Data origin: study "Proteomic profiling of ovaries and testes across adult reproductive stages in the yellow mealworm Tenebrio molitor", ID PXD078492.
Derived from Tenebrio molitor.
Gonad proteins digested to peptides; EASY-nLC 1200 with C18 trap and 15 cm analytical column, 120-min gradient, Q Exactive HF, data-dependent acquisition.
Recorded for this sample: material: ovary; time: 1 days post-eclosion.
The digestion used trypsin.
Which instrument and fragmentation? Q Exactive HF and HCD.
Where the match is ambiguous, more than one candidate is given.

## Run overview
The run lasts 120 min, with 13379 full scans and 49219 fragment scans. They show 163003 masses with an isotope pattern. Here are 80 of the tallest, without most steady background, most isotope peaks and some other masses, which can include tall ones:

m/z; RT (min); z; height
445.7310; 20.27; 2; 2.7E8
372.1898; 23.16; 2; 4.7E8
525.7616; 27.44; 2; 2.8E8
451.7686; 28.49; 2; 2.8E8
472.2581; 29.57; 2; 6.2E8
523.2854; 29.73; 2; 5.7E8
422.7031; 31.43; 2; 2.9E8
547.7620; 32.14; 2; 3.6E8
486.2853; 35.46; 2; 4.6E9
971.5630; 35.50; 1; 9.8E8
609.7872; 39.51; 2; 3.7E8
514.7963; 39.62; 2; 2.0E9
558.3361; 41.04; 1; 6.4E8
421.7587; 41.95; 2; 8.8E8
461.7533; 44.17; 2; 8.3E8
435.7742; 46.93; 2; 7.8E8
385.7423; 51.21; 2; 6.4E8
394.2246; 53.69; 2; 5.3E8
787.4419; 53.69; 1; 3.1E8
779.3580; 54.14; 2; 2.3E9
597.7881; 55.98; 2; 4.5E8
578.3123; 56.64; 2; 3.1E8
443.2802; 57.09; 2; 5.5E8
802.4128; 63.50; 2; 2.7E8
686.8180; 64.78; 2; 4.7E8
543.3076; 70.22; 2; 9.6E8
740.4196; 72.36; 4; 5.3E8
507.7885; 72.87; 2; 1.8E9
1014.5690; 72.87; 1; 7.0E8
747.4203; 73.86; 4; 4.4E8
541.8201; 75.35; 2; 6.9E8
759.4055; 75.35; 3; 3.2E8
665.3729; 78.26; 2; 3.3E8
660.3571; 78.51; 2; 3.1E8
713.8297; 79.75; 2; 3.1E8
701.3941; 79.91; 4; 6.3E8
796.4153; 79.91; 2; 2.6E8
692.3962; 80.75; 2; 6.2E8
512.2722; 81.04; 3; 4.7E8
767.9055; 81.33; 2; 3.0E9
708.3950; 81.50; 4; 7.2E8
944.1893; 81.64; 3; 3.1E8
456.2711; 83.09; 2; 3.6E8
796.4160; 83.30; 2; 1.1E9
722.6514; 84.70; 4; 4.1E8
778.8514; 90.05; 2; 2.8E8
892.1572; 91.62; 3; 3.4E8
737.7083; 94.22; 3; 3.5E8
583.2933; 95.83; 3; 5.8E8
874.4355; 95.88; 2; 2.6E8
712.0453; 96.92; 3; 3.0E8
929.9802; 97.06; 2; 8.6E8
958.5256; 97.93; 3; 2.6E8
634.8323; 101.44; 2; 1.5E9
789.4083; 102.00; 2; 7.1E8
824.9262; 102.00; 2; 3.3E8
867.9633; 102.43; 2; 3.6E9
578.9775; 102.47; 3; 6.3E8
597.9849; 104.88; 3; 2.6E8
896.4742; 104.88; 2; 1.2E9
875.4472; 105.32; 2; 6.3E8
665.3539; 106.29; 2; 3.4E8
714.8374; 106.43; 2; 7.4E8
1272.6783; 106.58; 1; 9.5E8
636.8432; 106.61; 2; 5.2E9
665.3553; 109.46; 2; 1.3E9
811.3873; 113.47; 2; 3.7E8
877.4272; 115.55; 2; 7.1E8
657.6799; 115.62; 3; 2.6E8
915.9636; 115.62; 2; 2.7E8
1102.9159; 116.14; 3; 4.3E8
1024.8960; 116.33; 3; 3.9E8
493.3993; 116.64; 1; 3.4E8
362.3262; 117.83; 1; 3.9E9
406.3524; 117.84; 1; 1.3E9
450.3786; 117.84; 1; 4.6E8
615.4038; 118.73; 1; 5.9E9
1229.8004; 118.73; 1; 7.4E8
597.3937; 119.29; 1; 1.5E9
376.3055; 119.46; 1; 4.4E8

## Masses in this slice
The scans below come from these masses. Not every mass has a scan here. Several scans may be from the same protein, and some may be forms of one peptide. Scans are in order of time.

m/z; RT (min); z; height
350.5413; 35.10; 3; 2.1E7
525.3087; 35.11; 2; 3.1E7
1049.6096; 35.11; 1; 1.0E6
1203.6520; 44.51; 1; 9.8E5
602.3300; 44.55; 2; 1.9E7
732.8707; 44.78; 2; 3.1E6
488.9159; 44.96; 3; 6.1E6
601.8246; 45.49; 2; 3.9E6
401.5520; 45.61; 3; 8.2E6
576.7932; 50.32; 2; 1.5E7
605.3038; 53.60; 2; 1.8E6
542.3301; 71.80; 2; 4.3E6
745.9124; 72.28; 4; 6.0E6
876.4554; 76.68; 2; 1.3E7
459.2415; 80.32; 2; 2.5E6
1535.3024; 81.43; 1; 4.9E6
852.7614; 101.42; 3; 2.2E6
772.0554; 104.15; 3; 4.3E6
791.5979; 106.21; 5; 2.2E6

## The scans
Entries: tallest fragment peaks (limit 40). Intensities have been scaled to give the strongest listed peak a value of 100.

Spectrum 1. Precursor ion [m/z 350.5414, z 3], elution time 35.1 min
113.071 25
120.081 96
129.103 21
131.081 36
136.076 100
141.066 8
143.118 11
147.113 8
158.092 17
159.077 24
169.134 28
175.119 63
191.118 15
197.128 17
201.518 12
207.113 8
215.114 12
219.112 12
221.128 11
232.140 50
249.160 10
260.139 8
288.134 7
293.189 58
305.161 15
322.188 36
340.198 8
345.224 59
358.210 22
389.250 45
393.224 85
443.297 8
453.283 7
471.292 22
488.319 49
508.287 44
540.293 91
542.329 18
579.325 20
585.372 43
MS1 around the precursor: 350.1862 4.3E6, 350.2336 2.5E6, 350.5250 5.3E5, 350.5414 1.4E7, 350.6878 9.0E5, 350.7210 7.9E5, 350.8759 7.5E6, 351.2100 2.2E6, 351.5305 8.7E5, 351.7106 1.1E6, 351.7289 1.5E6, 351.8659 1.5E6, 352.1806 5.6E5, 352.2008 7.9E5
Interpretation: KGTALAYLGR [0.99]
From: Mothers against decapentaplegic homolog (GEV33_003281, A0A8J6HRH8)
Peak labels: 136.076 [immonium Y], 158.092 [y1-NH3+], 175.119 [y1+], 215.114 [y2-NH3+], 232.140 [y2+], 340.198 [b4-H2O+], 345.224 [y3+], 358.210 [b4+], 443.297 [a5+], 453.283 [b5-H2O+], 471.292 [b5+], 508.287 [y4+], 542.329 [b6+], 579.325 [y5+]

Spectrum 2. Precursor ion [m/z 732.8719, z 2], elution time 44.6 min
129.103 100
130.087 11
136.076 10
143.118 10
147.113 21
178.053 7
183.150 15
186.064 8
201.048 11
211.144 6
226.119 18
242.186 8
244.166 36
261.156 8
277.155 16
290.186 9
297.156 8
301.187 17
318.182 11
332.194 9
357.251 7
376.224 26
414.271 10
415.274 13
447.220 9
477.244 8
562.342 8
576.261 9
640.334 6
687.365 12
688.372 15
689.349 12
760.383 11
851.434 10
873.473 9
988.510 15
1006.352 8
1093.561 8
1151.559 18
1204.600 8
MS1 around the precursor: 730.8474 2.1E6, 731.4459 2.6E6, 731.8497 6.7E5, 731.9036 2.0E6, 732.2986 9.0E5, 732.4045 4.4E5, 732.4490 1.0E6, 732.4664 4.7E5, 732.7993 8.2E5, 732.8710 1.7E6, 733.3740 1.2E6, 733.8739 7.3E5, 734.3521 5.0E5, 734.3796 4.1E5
Interpretation: ANKYDLALEDANK [0.99]
From: Mothers against decapentaplegic homolog (GEV33_003281, A0A8J6HRH8)
Peak labels: 129.103 [y1-H2O+], 130.087 [y1-NH3+], 136.076 [immonium Y], 147.113 [y1+], 261.156 [y2+], 297.156 [b3-NH3+], 332.194 [y3+], 447.220 [y4+], 477.244 [b4+], 576.261 [y5+], 640.334 [y11++], 689.349 [y6+], 760.383 [y7+], 873.473 [y8+], 988.510 [y9+], 1151.559 [y10+], 1204.600 [b11+]

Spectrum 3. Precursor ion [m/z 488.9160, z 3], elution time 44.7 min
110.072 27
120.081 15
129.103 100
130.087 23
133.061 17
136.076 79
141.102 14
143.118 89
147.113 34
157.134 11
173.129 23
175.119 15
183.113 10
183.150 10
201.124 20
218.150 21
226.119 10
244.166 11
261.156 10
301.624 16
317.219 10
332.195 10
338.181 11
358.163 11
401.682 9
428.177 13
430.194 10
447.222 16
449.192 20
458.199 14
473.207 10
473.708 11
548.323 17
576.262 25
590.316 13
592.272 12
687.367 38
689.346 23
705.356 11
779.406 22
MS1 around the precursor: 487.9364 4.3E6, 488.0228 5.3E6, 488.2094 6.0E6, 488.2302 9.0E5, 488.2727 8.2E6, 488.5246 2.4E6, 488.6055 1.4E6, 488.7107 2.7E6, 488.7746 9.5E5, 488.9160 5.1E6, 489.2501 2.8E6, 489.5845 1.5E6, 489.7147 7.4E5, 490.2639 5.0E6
The same neutral mass as scan 2, in a different charge state and at about the same time. Shared peaks include scan 2's y1+, y2+, y3+, y4+, y5+ and y6+.
Interpretation: ANKYDLALEDANK [0.99]
From: Mothers against decapentaplegic homolog (GEV33_003281, A0A8J6HRH8)
Peak labels: 129.103 [y1-H2O+], 130.087 [y1-NH3+], 136.076 [immonium Y], 147.113 [y1+], 261.156 [y2+], 332.195 [y3+], 358.163 [LED internal], 430.194 [y4-NH3+], 447.222 [y4+], 576.262 [y5+], 592.272 [b5+], 689.346 [y6+], 705.356 [b6+]

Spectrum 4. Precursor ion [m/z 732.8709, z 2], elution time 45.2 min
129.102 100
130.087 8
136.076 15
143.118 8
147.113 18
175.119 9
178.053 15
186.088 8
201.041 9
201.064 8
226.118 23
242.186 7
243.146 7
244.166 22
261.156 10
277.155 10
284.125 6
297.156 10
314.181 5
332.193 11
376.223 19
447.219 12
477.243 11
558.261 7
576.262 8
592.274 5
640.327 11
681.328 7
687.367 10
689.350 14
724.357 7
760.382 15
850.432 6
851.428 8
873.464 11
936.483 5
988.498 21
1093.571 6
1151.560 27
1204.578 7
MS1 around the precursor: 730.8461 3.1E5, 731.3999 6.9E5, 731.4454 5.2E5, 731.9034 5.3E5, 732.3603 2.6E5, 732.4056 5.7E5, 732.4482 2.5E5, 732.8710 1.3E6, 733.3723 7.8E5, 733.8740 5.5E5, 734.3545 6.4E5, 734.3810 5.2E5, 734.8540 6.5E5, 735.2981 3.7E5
The same neutral mass as scan 3, at another charge. Recurring here: that scan's b5+, y1+, y2+, y3+, y4+, y5+ and y6+.
Interpretation: ANKYDLALEDANK [0.99]
From: Mothers against decapentaplegic homolog (GEV33_003281, A0A8J6HRH8)
Peak labels: 129.102 [y1-H2O+], 130.087 [y1-NH3+], 136.076 [immonium Y], 147.113 [y1+], 186.088 [b2+], 243.146 [y2-H2O+], 261.156 [y2+], 297.156 [b3-NH3+], 314.181 [b3+], 332.193 [y3+], 447.219 [y4+], 477.243 [b4+], 558.261 [y5-H2O+], 576.262 [y5+], 592.274 [b5+], 640.327 [y11++], 689.350 [y6+], 724.357 [prec-NH3++], 760.382 [y7+], 873.464 [y8+], 988.498 [y9+], 1151.560 [y10+], 1204.578 [b11+]

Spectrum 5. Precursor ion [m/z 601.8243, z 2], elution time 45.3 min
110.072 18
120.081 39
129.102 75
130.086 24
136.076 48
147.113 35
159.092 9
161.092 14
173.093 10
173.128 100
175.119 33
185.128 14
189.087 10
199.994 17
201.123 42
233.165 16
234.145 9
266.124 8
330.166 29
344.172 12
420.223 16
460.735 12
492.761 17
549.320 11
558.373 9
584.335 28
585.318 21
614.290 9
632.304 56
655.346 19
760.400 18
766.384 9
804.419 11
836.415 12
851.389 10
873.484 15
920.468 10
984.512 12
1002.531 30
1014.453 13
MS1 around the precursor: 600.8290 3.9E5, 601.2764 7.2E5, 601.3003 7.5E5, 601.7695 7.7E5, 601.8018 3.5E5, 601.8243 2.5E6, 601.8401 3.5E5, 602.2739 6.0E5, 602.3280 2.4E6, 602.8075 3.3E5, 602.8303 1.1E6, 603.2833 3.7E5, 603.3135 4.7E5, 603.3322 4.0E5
Interpretation: TVEIKPDWSK [0.99]
From: Mothers against decapentaplegic homolog (GEV33_003281, A0A8J6HRH8)
Peak labels: 129.102 [y1-H2O+], 130.086 [y1-NH3+], 147.113 [y1+], 159.092 [immonium W], 173.128 [a2+], 201.123 [b2+], 234.145 [y2+], 330.166 [b3+], 420.223 [y3+], 492.761 [y8-H2O++], 614.290 [y5-H2O+], 632.304 [y5+], 760.400 [y6+], 873.484 [y7+], 984.512 [y8-H2O+], 1002.531 [y8+]

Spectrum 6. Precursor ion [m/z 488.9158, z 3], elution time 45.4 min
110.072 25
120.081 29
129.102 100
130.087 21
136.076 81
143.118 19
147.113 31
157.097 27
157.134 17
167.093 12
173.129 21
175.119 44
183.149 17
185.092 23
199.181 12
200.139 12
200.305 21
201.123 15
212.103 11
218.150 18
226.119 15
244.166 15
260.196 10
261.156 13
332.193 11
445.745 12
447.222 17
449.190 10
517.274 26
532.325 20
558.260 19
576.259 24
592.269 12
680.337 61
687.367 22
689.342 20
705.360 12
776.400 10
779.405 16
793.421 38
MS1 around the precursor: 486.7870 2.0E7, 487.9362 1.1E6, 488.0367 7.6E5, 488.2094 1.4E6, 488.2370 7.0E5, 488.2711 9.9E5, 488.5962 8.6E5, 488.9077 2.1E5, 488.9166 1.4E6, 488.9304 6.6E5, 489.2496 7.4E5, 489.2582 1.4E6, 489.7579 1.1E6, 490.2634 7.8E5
Same precursor as scan 3. Shared peaks include scan 3's b5+, b6+, y1+, y2+, y3+, y4+, y5+ and y6+.
Interpretation: ANKYDLALEDANK [0.99]
From: Mothers against decapentaplegic homolog (GEV33_003281, A0A8J6HRH8)
Peak labels: 129.102 [y1-H2O+], 130.087 [y1-NH3+], 136.076 [immonium Y], 147.113 [y1+], 261.156 [y2+], 332.193 [y3+], 447.222 [y4+], 558.260 [y5-H2O+], 576.259 [y5+], 592.269 [b5+], 689.342 [y6+], 705.360 [b6+], 776.400 [b7+]

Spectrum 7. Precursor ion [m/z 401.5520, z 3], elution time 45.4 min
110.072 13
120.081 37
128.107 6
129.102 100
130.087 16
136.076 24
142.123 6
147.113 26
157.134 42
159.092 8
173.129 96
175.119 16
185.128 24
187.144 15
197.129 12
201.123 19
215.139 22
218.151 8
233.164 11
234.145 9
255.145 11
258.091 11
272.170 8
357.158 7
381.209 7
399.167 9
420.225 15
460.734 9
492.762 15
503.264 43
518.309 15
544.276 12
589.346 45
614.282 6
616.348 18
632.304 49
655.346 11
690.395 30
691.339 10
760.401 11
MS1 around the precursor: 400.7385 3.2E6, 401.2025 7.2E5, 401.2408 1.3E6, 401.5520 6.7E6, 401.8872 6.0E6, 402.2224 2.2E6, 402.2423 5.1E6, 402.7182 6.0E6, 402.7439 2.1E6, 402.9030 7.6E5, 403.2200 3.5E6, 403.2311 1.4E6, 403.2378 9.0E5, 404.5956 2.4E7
The same neutral mass as scan 5, in a different charge state and at about the same time. Shared peaks include scan 5's b2+, y1+, y2+, y3+, y5+ and y6+.
Interpretation: TVEIKPDWSK [0.99]
From: Mothers against decapentaplegic homolog (GEV33_003281, A0A8J6HRH8)
Peak labels: 129.102 [y1-H2O+], 130.087 [y1-NH3+], 147.113 [y1+], 159.092 [immonium W], 173.129 [a2+], 201.123 [b2+], 234.145 [y2+], 399.167 [PDW internal], 420.225 [y3+], 492.762 [y8-H2O++], 632.304 [y5+], 760.401 [y6+]

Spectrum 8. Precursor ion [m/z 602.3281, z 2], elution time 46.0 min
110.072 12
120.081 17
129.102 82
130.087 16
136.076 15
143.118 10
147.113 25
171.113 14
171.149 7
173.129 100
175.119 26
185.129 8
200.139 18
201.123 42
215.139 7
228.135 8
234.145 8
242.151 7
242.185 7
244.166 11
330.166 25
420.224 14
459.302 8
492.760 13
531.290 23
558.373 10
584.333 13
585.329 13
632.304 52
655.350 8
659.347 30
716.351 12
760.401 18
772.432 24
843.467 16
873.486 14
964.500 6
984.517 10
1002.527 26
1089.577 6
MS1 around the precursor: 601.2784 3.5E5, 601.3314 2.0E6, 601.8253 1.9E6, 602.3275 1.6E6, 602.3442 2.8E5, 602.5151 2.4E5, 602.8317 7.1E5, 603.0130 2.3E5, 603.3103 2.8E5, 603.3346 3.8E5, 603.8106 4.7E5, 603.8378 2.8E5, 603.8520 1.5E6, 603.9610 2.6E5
Interpretation: TVEIKPDWSK at M+1 [0.99]
From: Mothers against decapentaplegic homolog (GEV33_003281, A0A8J6HRH8)
Peak labels: 129.102 [y1-H2O+], 130.087 [y1-NH3+], 147.113 [y1+], 173.129 [a2+], 201.123 [b2+], 234.145 [y2+], 242.185 [IK internal], 330.166 [b3+], 420.224 [y3+], 492.760 [y8-H2O++], 632.304 [y5+], 760.401 [y6+], 873.486 [y7+], 984.517 [y8-H2O+], 1002.527 [y8+]

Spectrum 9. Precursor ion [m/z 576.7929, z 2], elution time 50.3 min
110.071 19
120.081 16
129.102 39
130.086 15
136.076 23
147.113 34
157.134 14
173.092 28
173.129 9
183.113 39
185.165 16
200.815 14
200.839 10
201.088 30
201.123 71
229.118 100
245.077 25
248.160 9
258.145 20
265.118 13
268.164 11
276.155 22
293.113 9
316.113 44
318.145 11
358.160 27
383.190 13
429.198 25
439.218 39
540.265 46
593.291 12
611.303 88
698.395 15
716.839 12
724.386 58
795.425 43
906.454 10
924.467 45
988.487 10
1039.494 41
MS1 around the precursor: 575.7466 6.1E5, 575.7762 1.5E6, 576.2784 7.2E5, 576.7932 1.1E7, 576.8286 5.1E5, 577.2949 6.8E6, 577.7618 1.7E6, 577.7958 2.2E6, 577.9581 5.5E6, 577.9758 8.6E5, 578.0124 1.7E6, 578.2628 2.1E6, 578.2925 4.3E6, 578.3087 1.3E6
Interpretation: LDEAIATYEK [0.99]
From: Mothers against decapentaplegic homolog (GEV33_003281, A0A8J6HRH8)
Peak labels: 129.102 [y1-H2O+], 130.086 [y1-NH3+], 136.076 [immonium Y], 147.113 [y1+], 173.092 [AT internal], 201.088 [EA internal], 201.123 [a2+], 229.118 [b2+], 245.077 [DE internal], 258.145 [y2-H2O+], 265.118 [TY internal], 276.155 [y2+], 293.113 [YE internal], 316.113 [DEA internal], 358.160 [b3+], 429.198 [b4+], 439.218 [y3+], 540.265 [y4+], 593.291 [y5-H2O+], 611.303 [y5+], 724.386 [y6+], 795.425 [y7+], 906.454 [y8-H2O+], 924.467 [y8+], 1039.494 [y9+]

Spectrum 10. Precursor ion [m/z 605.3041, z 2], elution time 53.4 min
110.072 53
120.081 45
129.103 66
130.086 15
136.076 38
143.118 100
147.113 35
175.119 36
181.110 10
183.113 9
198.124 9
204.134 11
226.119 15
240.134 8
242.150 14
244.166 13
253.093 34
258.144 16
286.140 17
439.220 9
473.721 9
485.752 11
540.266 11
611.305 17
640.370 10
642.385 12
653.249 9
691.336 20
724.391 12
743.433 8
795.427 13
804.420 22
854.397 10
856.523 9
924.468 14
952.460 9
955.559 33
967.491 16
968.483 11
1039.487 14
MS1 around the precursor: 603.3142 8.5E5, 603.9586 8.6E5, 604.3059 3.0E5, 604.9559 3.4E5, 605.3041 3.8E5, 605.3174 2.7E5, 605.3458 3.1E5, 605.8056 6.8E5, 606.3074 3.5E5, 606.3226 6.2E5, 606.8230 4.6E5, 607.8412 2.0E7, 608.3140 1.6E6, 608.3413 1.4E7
Against scan 9, this peptide measures about 57.02 Da heavier. Shared peaks include scan 9's y1+, y3+, y4+, y5+, y6+, y7+, y8+ and y9+. Shifted by that mass: that scan's b2+ to 286.140.
Interpretation: (cam)-LDEAIATYEK [0.80]
From: Mothers against decapentaplegic homolog (GEV33_003281, A0A8J6HRH8), if the peptide is right
Peak labels: 129.103 [y1-H2O+], 130.086 [y1-NH3+], 136.076 [immonium Y], 143.118 [a1+], 147.113 [y1+], 258.144 [a2+], 286.140 [b2+], 439.220 [y3+], 540.266 [y4+], 611.305 [y5+], 724.391 [y6+], 795.427 [y7+], 924.468 [y8+], 1039.487 [y9+]

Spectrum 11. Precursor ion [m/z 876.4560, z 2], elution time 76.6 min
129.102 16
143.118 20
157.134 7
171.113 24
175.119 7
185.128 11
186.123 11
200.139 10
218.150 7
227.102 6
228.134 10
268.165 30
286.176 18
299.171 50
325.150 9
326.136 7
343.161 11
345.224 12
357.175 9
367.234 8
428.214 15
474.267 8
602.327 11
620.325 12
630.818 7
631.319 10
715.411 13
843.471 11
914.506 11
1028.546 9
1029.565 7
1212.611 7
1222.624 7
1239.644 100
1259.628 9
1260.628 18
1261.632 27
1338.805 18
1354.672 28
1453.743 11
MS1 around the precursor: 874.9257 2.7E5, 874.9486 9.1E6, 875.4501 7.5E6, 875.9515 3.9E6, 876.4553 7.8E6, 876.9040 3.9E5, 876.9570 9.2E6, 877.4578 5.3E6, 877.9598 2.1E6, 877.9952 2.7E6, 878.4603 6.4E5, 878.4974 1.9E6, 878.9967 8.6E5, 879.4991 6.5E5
Interpretation: GLQVDPNNAQLQEGLR [0.99]
From: Mothers against decapentaplegic homolog (GEV33_003281, A0A8J6HRH8)
Peak labels: 143.118 [a2+], 171.113 [b2+], 175.119 [y1+], 200.139 [QV-CO internal], 228.134 [QV internal], 299.171 [b3+], 343.161 [QVD internal], 345.224 [y3+], 428.214 [LQEG internal], 474.267 [y4+], 602.327 [y5+], 620.325 [y11++], 715.411 [y6+], 843.471 [y7+], 914.506 [y8+], 1028.546 [y9+], 1222.624 [y11-NH3+], 1239.644 [y11+], 1260.628 [b12-H2O+], 1261.632 [b12-H2O+ isotope], 1354.672 [y12+], 1453.743 [y13+]

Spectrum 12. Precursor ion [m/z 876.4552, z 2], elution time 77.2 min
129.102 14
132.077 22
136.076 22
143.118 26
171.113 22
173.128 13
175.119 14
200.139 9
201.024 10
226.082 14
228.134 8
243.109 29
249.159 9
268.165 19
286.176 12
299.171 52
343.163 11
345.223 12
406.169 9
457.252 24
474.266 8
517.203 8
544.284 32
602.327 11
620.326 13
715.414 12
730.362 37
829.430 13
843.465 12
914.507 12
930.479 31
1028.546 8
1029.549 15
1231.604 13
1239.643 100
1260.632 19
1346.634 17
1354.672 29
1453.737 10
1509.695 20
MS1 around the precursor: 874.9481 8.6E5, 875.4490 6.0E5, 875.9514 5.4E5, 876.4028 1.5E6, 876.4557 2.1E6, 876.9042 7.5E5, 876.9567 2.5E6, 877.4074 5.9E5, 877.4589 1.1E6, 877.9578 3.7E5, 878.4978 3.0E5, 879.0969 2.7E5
The same precursor as scan 11. Recurring here: that scan's y6+, y7+, y8+, y9+, y11+, y11++, y12+ and y13+.
Interpretation: GLQVDPNNAQLQEGLR [0.99]
From: Mothers against decapentaplegic homolog (GEV33_003281, A0A8J6HRH8)
Peak labels: 143.118 [a2+], 171.113 [b2+], 175.119 [y1+], 200.139 [QV-CO internal], 228.134 [QV internal], 299.171 [b3+], 343.163 [QVD internal], 345.223 [y3+], 474.266 [y4+], 602.327 [y5+], 620.326 [y11++], 715.414 [y6+], 843.465 [y7+], 914.507 [y8+], 1028.546 [y9+], 1239.643 [y11+], 1260.632 [b12-H2O+], 1354.672 [y12+], 1453.737 [y13+]
Likely co-fragmented peptide: NQYDSDVTVWSPQGR, charge 2, m/z 876.40; its peaks: 243.109 [b2+], 406.169 [b3+], 457.252 [y4+], 544.284 [y5+], 730.362 [y6+], 829.430 [y7+], 930.479 [y8+], 1029.549 [y9+], 1231.604 [y11+], 1346.634 [y12+], 1509.695 [y13+]

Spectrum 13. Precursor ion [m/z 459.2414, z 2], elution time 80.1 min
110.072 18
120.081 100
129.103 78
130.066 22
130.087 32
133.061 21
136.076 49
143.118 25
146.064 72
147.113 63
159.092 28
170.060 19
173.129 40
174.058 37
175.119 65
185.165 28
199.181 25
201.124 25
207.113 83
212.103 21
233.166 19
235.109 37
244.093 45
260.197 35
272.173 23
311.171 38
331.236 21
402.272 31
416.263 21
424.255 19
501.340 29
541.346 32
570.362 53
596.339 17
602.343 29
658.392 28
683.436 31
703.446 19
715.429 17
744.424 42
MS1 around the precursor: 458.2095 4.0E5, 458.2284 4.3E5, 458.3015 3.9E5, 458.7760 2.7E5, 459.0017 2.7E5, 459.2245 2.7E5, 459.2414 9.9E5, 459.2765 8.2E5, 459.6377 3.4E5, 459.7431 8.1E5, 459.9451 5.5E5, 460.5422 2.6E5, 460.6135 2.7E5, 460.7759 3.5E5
Interpretation: (ac)-MDQVAALK [0.99]
From: Mothers against decapentaplegic homolog (GEV33_003281, A0A8J6HRH8)
Peak labels: 129.103 [y1-H2O+], 130.087 [y1-NH3+], 146.064 [a1+], 147.113 [y1+], 174.058 [b1+], 260.197 [y2+], 331.236 [y3+], 402.272 [y4+], 501.340 [y5+], 744.424 [y7+]

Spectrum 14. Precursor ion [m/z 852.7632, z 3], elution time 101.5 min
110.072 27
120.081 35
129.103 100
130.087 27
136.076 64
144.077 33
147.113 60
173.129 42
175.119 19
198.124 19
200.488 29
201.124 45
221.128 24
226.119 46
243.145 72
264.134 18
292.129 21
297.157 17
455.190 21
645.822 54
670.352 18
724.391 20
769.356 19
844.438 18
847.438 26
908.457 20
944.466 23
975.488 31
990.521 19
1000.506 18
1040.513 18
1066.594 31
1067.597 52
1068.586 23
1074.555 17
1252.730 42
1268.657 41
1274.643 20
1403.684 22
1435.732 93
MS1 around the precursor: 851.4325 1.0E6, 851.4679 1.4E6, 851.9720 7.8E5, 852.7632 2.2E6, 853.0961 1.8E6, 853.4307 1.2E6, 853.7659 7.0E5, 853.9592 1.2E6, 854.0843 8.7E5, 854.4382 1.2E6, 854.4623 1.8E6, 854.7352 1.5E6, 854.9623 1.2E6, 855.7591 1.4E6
Interpretation: DKGNAALAANNLEEAVNHYTEAIK [0.90]
From: Mothers against decapentaplegic homolog (GEV33_003281, A0A8J6HRH8)
Peak labels: 110.072 [immonium H], 129.103 [y1-H2O+], 130.087 [y1-NH3+], 136.076 [immonium Y], 147.113 [y1+], 226.119 [b2-H2O+], 670.352 [b7+], 724.391 [y6+], 908.457 [y16++], 975.488 [y8+], 1000.506 [y18++], 1040.513 [b11+], 1074.555 [y9+], 1274.643 [y11+], 1403.684 [y12+]

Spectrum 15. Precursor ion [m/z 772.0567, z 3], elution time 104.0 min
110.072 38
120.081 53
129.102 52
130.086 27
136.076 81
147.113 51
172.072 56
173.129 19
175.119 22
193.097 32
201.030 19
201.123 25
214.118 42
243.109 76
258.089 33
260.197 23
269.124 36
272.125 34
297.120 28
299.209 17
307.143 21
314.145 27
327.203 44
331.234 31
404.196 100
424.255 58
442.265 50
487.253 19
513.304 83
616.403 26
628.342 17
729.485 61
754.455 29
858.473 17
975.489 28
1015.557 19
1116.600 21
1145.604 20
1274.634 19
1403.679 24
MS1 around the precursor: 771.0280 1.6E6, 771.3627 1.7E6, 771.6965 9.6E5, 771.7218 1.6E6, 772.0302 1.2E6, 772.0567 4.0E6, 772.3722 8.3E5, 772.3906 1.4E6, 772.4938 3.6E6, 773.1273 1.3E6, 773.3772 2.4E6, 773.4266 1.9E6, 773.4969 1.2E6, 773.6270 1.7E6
Interpretation: GNAALAANNLEEAVNHYTEAIK at M+1 [0.90]
From: Mothers against decapentaplegic homolog (GEV33_003281, A0A8J6HRH8)
Peak labels: 110.072 [immonium H], 129.102 [y1-H2O+], 130.086 [y1-NH3+], 136.076 [immonium Y], 147.113 [y1+], 172.072 [b2+], 243.109 [b3+], 260.197 [y2+], 297.120 [b4-NH3+], 314.145 [b4+], 327.203 [AALA internal], 331.234 [y3+], 442.265 [y4-H2O+], 975.489 [y8+], 1145.604 [y10+], 1274.634 [y11+], 1403.679 [y12+]

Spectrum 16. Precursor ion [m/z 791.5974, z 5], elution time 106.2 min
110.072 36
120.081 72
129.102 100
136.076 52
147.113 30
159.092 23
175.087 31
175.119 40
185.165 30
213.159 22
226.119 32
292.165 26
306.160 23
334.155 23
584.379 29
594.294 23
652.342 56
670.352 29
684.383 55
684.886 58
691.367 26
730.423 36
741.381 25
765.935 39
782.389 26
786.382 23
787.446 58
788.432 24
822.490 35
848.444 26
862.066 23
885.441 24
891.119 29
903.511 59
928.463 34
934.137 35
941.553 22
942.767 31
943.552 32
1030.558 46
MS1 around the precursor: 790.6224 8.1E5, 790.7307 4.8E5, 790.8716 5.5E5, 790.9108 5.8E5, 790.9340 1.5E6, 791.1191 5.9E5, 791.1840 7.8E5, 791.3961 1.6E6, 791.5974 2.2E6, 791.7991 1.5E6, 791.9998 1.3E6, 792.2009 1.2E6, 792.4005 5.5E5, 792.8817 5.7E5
Interpretation: DKGNAALAANNLEEAVNHYTEAIKLDGQNHVLYSNR at M+1 [0.55]
From: Mothers against decapentaplegic homolog (GEV33_003281, A0A8J6HRH8), if the peptide is right
Peak labels: 110.072 [immonium H], 136.076 [immonium Y], 175.119 [y1+], 226.119 [b2-H2O+], 594.294 [y10++], 652.342 [y5+], 670.352 [b7+], 741.381 [b8+], 782.389 [b16-H2O++], 891.119 [y23+++], 934.137 [y24+++]

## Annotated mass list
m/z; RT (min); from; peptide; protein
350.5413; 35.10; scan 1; KGTALAYLGR; Mothers against decapentaplegic homolog (A0A8J6HRH8)
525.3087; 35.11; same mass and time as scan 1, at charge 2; KGTALAYLGR; Mothers against decapentaplegic homolog (A0A8J6HRH8)
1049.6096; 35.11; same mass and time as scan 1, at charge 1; KGTALAYLGR; Mothers against decapentaplegic homolog (A0A8J6HRH8)
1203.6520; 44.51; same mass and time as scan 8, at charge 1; TVEIKPDWSK at M+1; Mothers against decapentaplegic homolog (A0A8J6HRH8)
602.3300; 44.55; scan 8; TVEIKPDWSK at M+1; Mothers against decapentaplegic homolog (A0A8J6HRH8)
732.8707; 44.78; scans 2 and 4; ANKYDLALEDANK; Mothers against decapentaplegic homolog (A0A8J6HRH8)
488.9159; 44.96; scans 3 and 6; ANKYDLALEDANK; Mothers against decapentaplegic homolog (A0A8J6HRH8)
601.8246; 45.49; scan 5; TVEIKPDWSK; Mothers against decapentaplegic homolog (A0A8J6HRH8)
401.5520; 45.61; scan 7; TVEIKPDWSK; Mothers against decapentaplegic homolog (A0A8J6HRH8)
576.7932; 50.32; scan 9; LDEAIATYEK; Mothers against decapentaplegic homolog (A0A8J6HRH8)
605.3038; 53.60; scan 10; (cam)-LDEAIATYEK (uncertain); Mothers against decapentaplegic homolog (A0A8J6HRH8), if the peptide is right
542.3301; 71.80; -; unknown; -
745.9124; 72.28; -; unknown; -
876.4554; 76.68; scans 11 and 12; GLQVDPNNAQLQEGLR; Mothers against decapentaplegic homolog (A0A8J6HRH8)
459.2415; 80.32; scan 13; (ac)-MDQVAALK; Mothers against decapentaplegic homolog (A0A8J6HRH8)
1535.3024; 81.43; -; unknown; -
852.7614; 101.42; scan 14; DKGNAALAANNLEEAVNHYTEAIK; Mothers against decapentaplegic homolog (A0A8J6HRH8)
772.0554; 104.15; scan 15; GNAALAANNLEEAVNHYTEAIK at M+1; Mothers against decapentaplegic homolog (A0A8J6HRH8)
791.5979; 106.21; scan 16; DKGNAALAANNLEEAVNHYTEAIKLDGQNHVLYSNR at M+1 (uncertain); Mothers against decapentaplegic homolog (A0A8J6HRH8), if the peptide is right

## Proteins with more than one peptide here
- Scans 1, 2, 3, 4, 5, 6, 7, 8, 9, 11, 12, 13, 14 and 15: 8 peptides of Mothers against decapentaplegic homolog (GEV33_003281, A0A8J6HRH8). These scans cover residues 1-32, 51-73 and 78-113 of its 983 residues. Scans 10 and 16 may belong here too.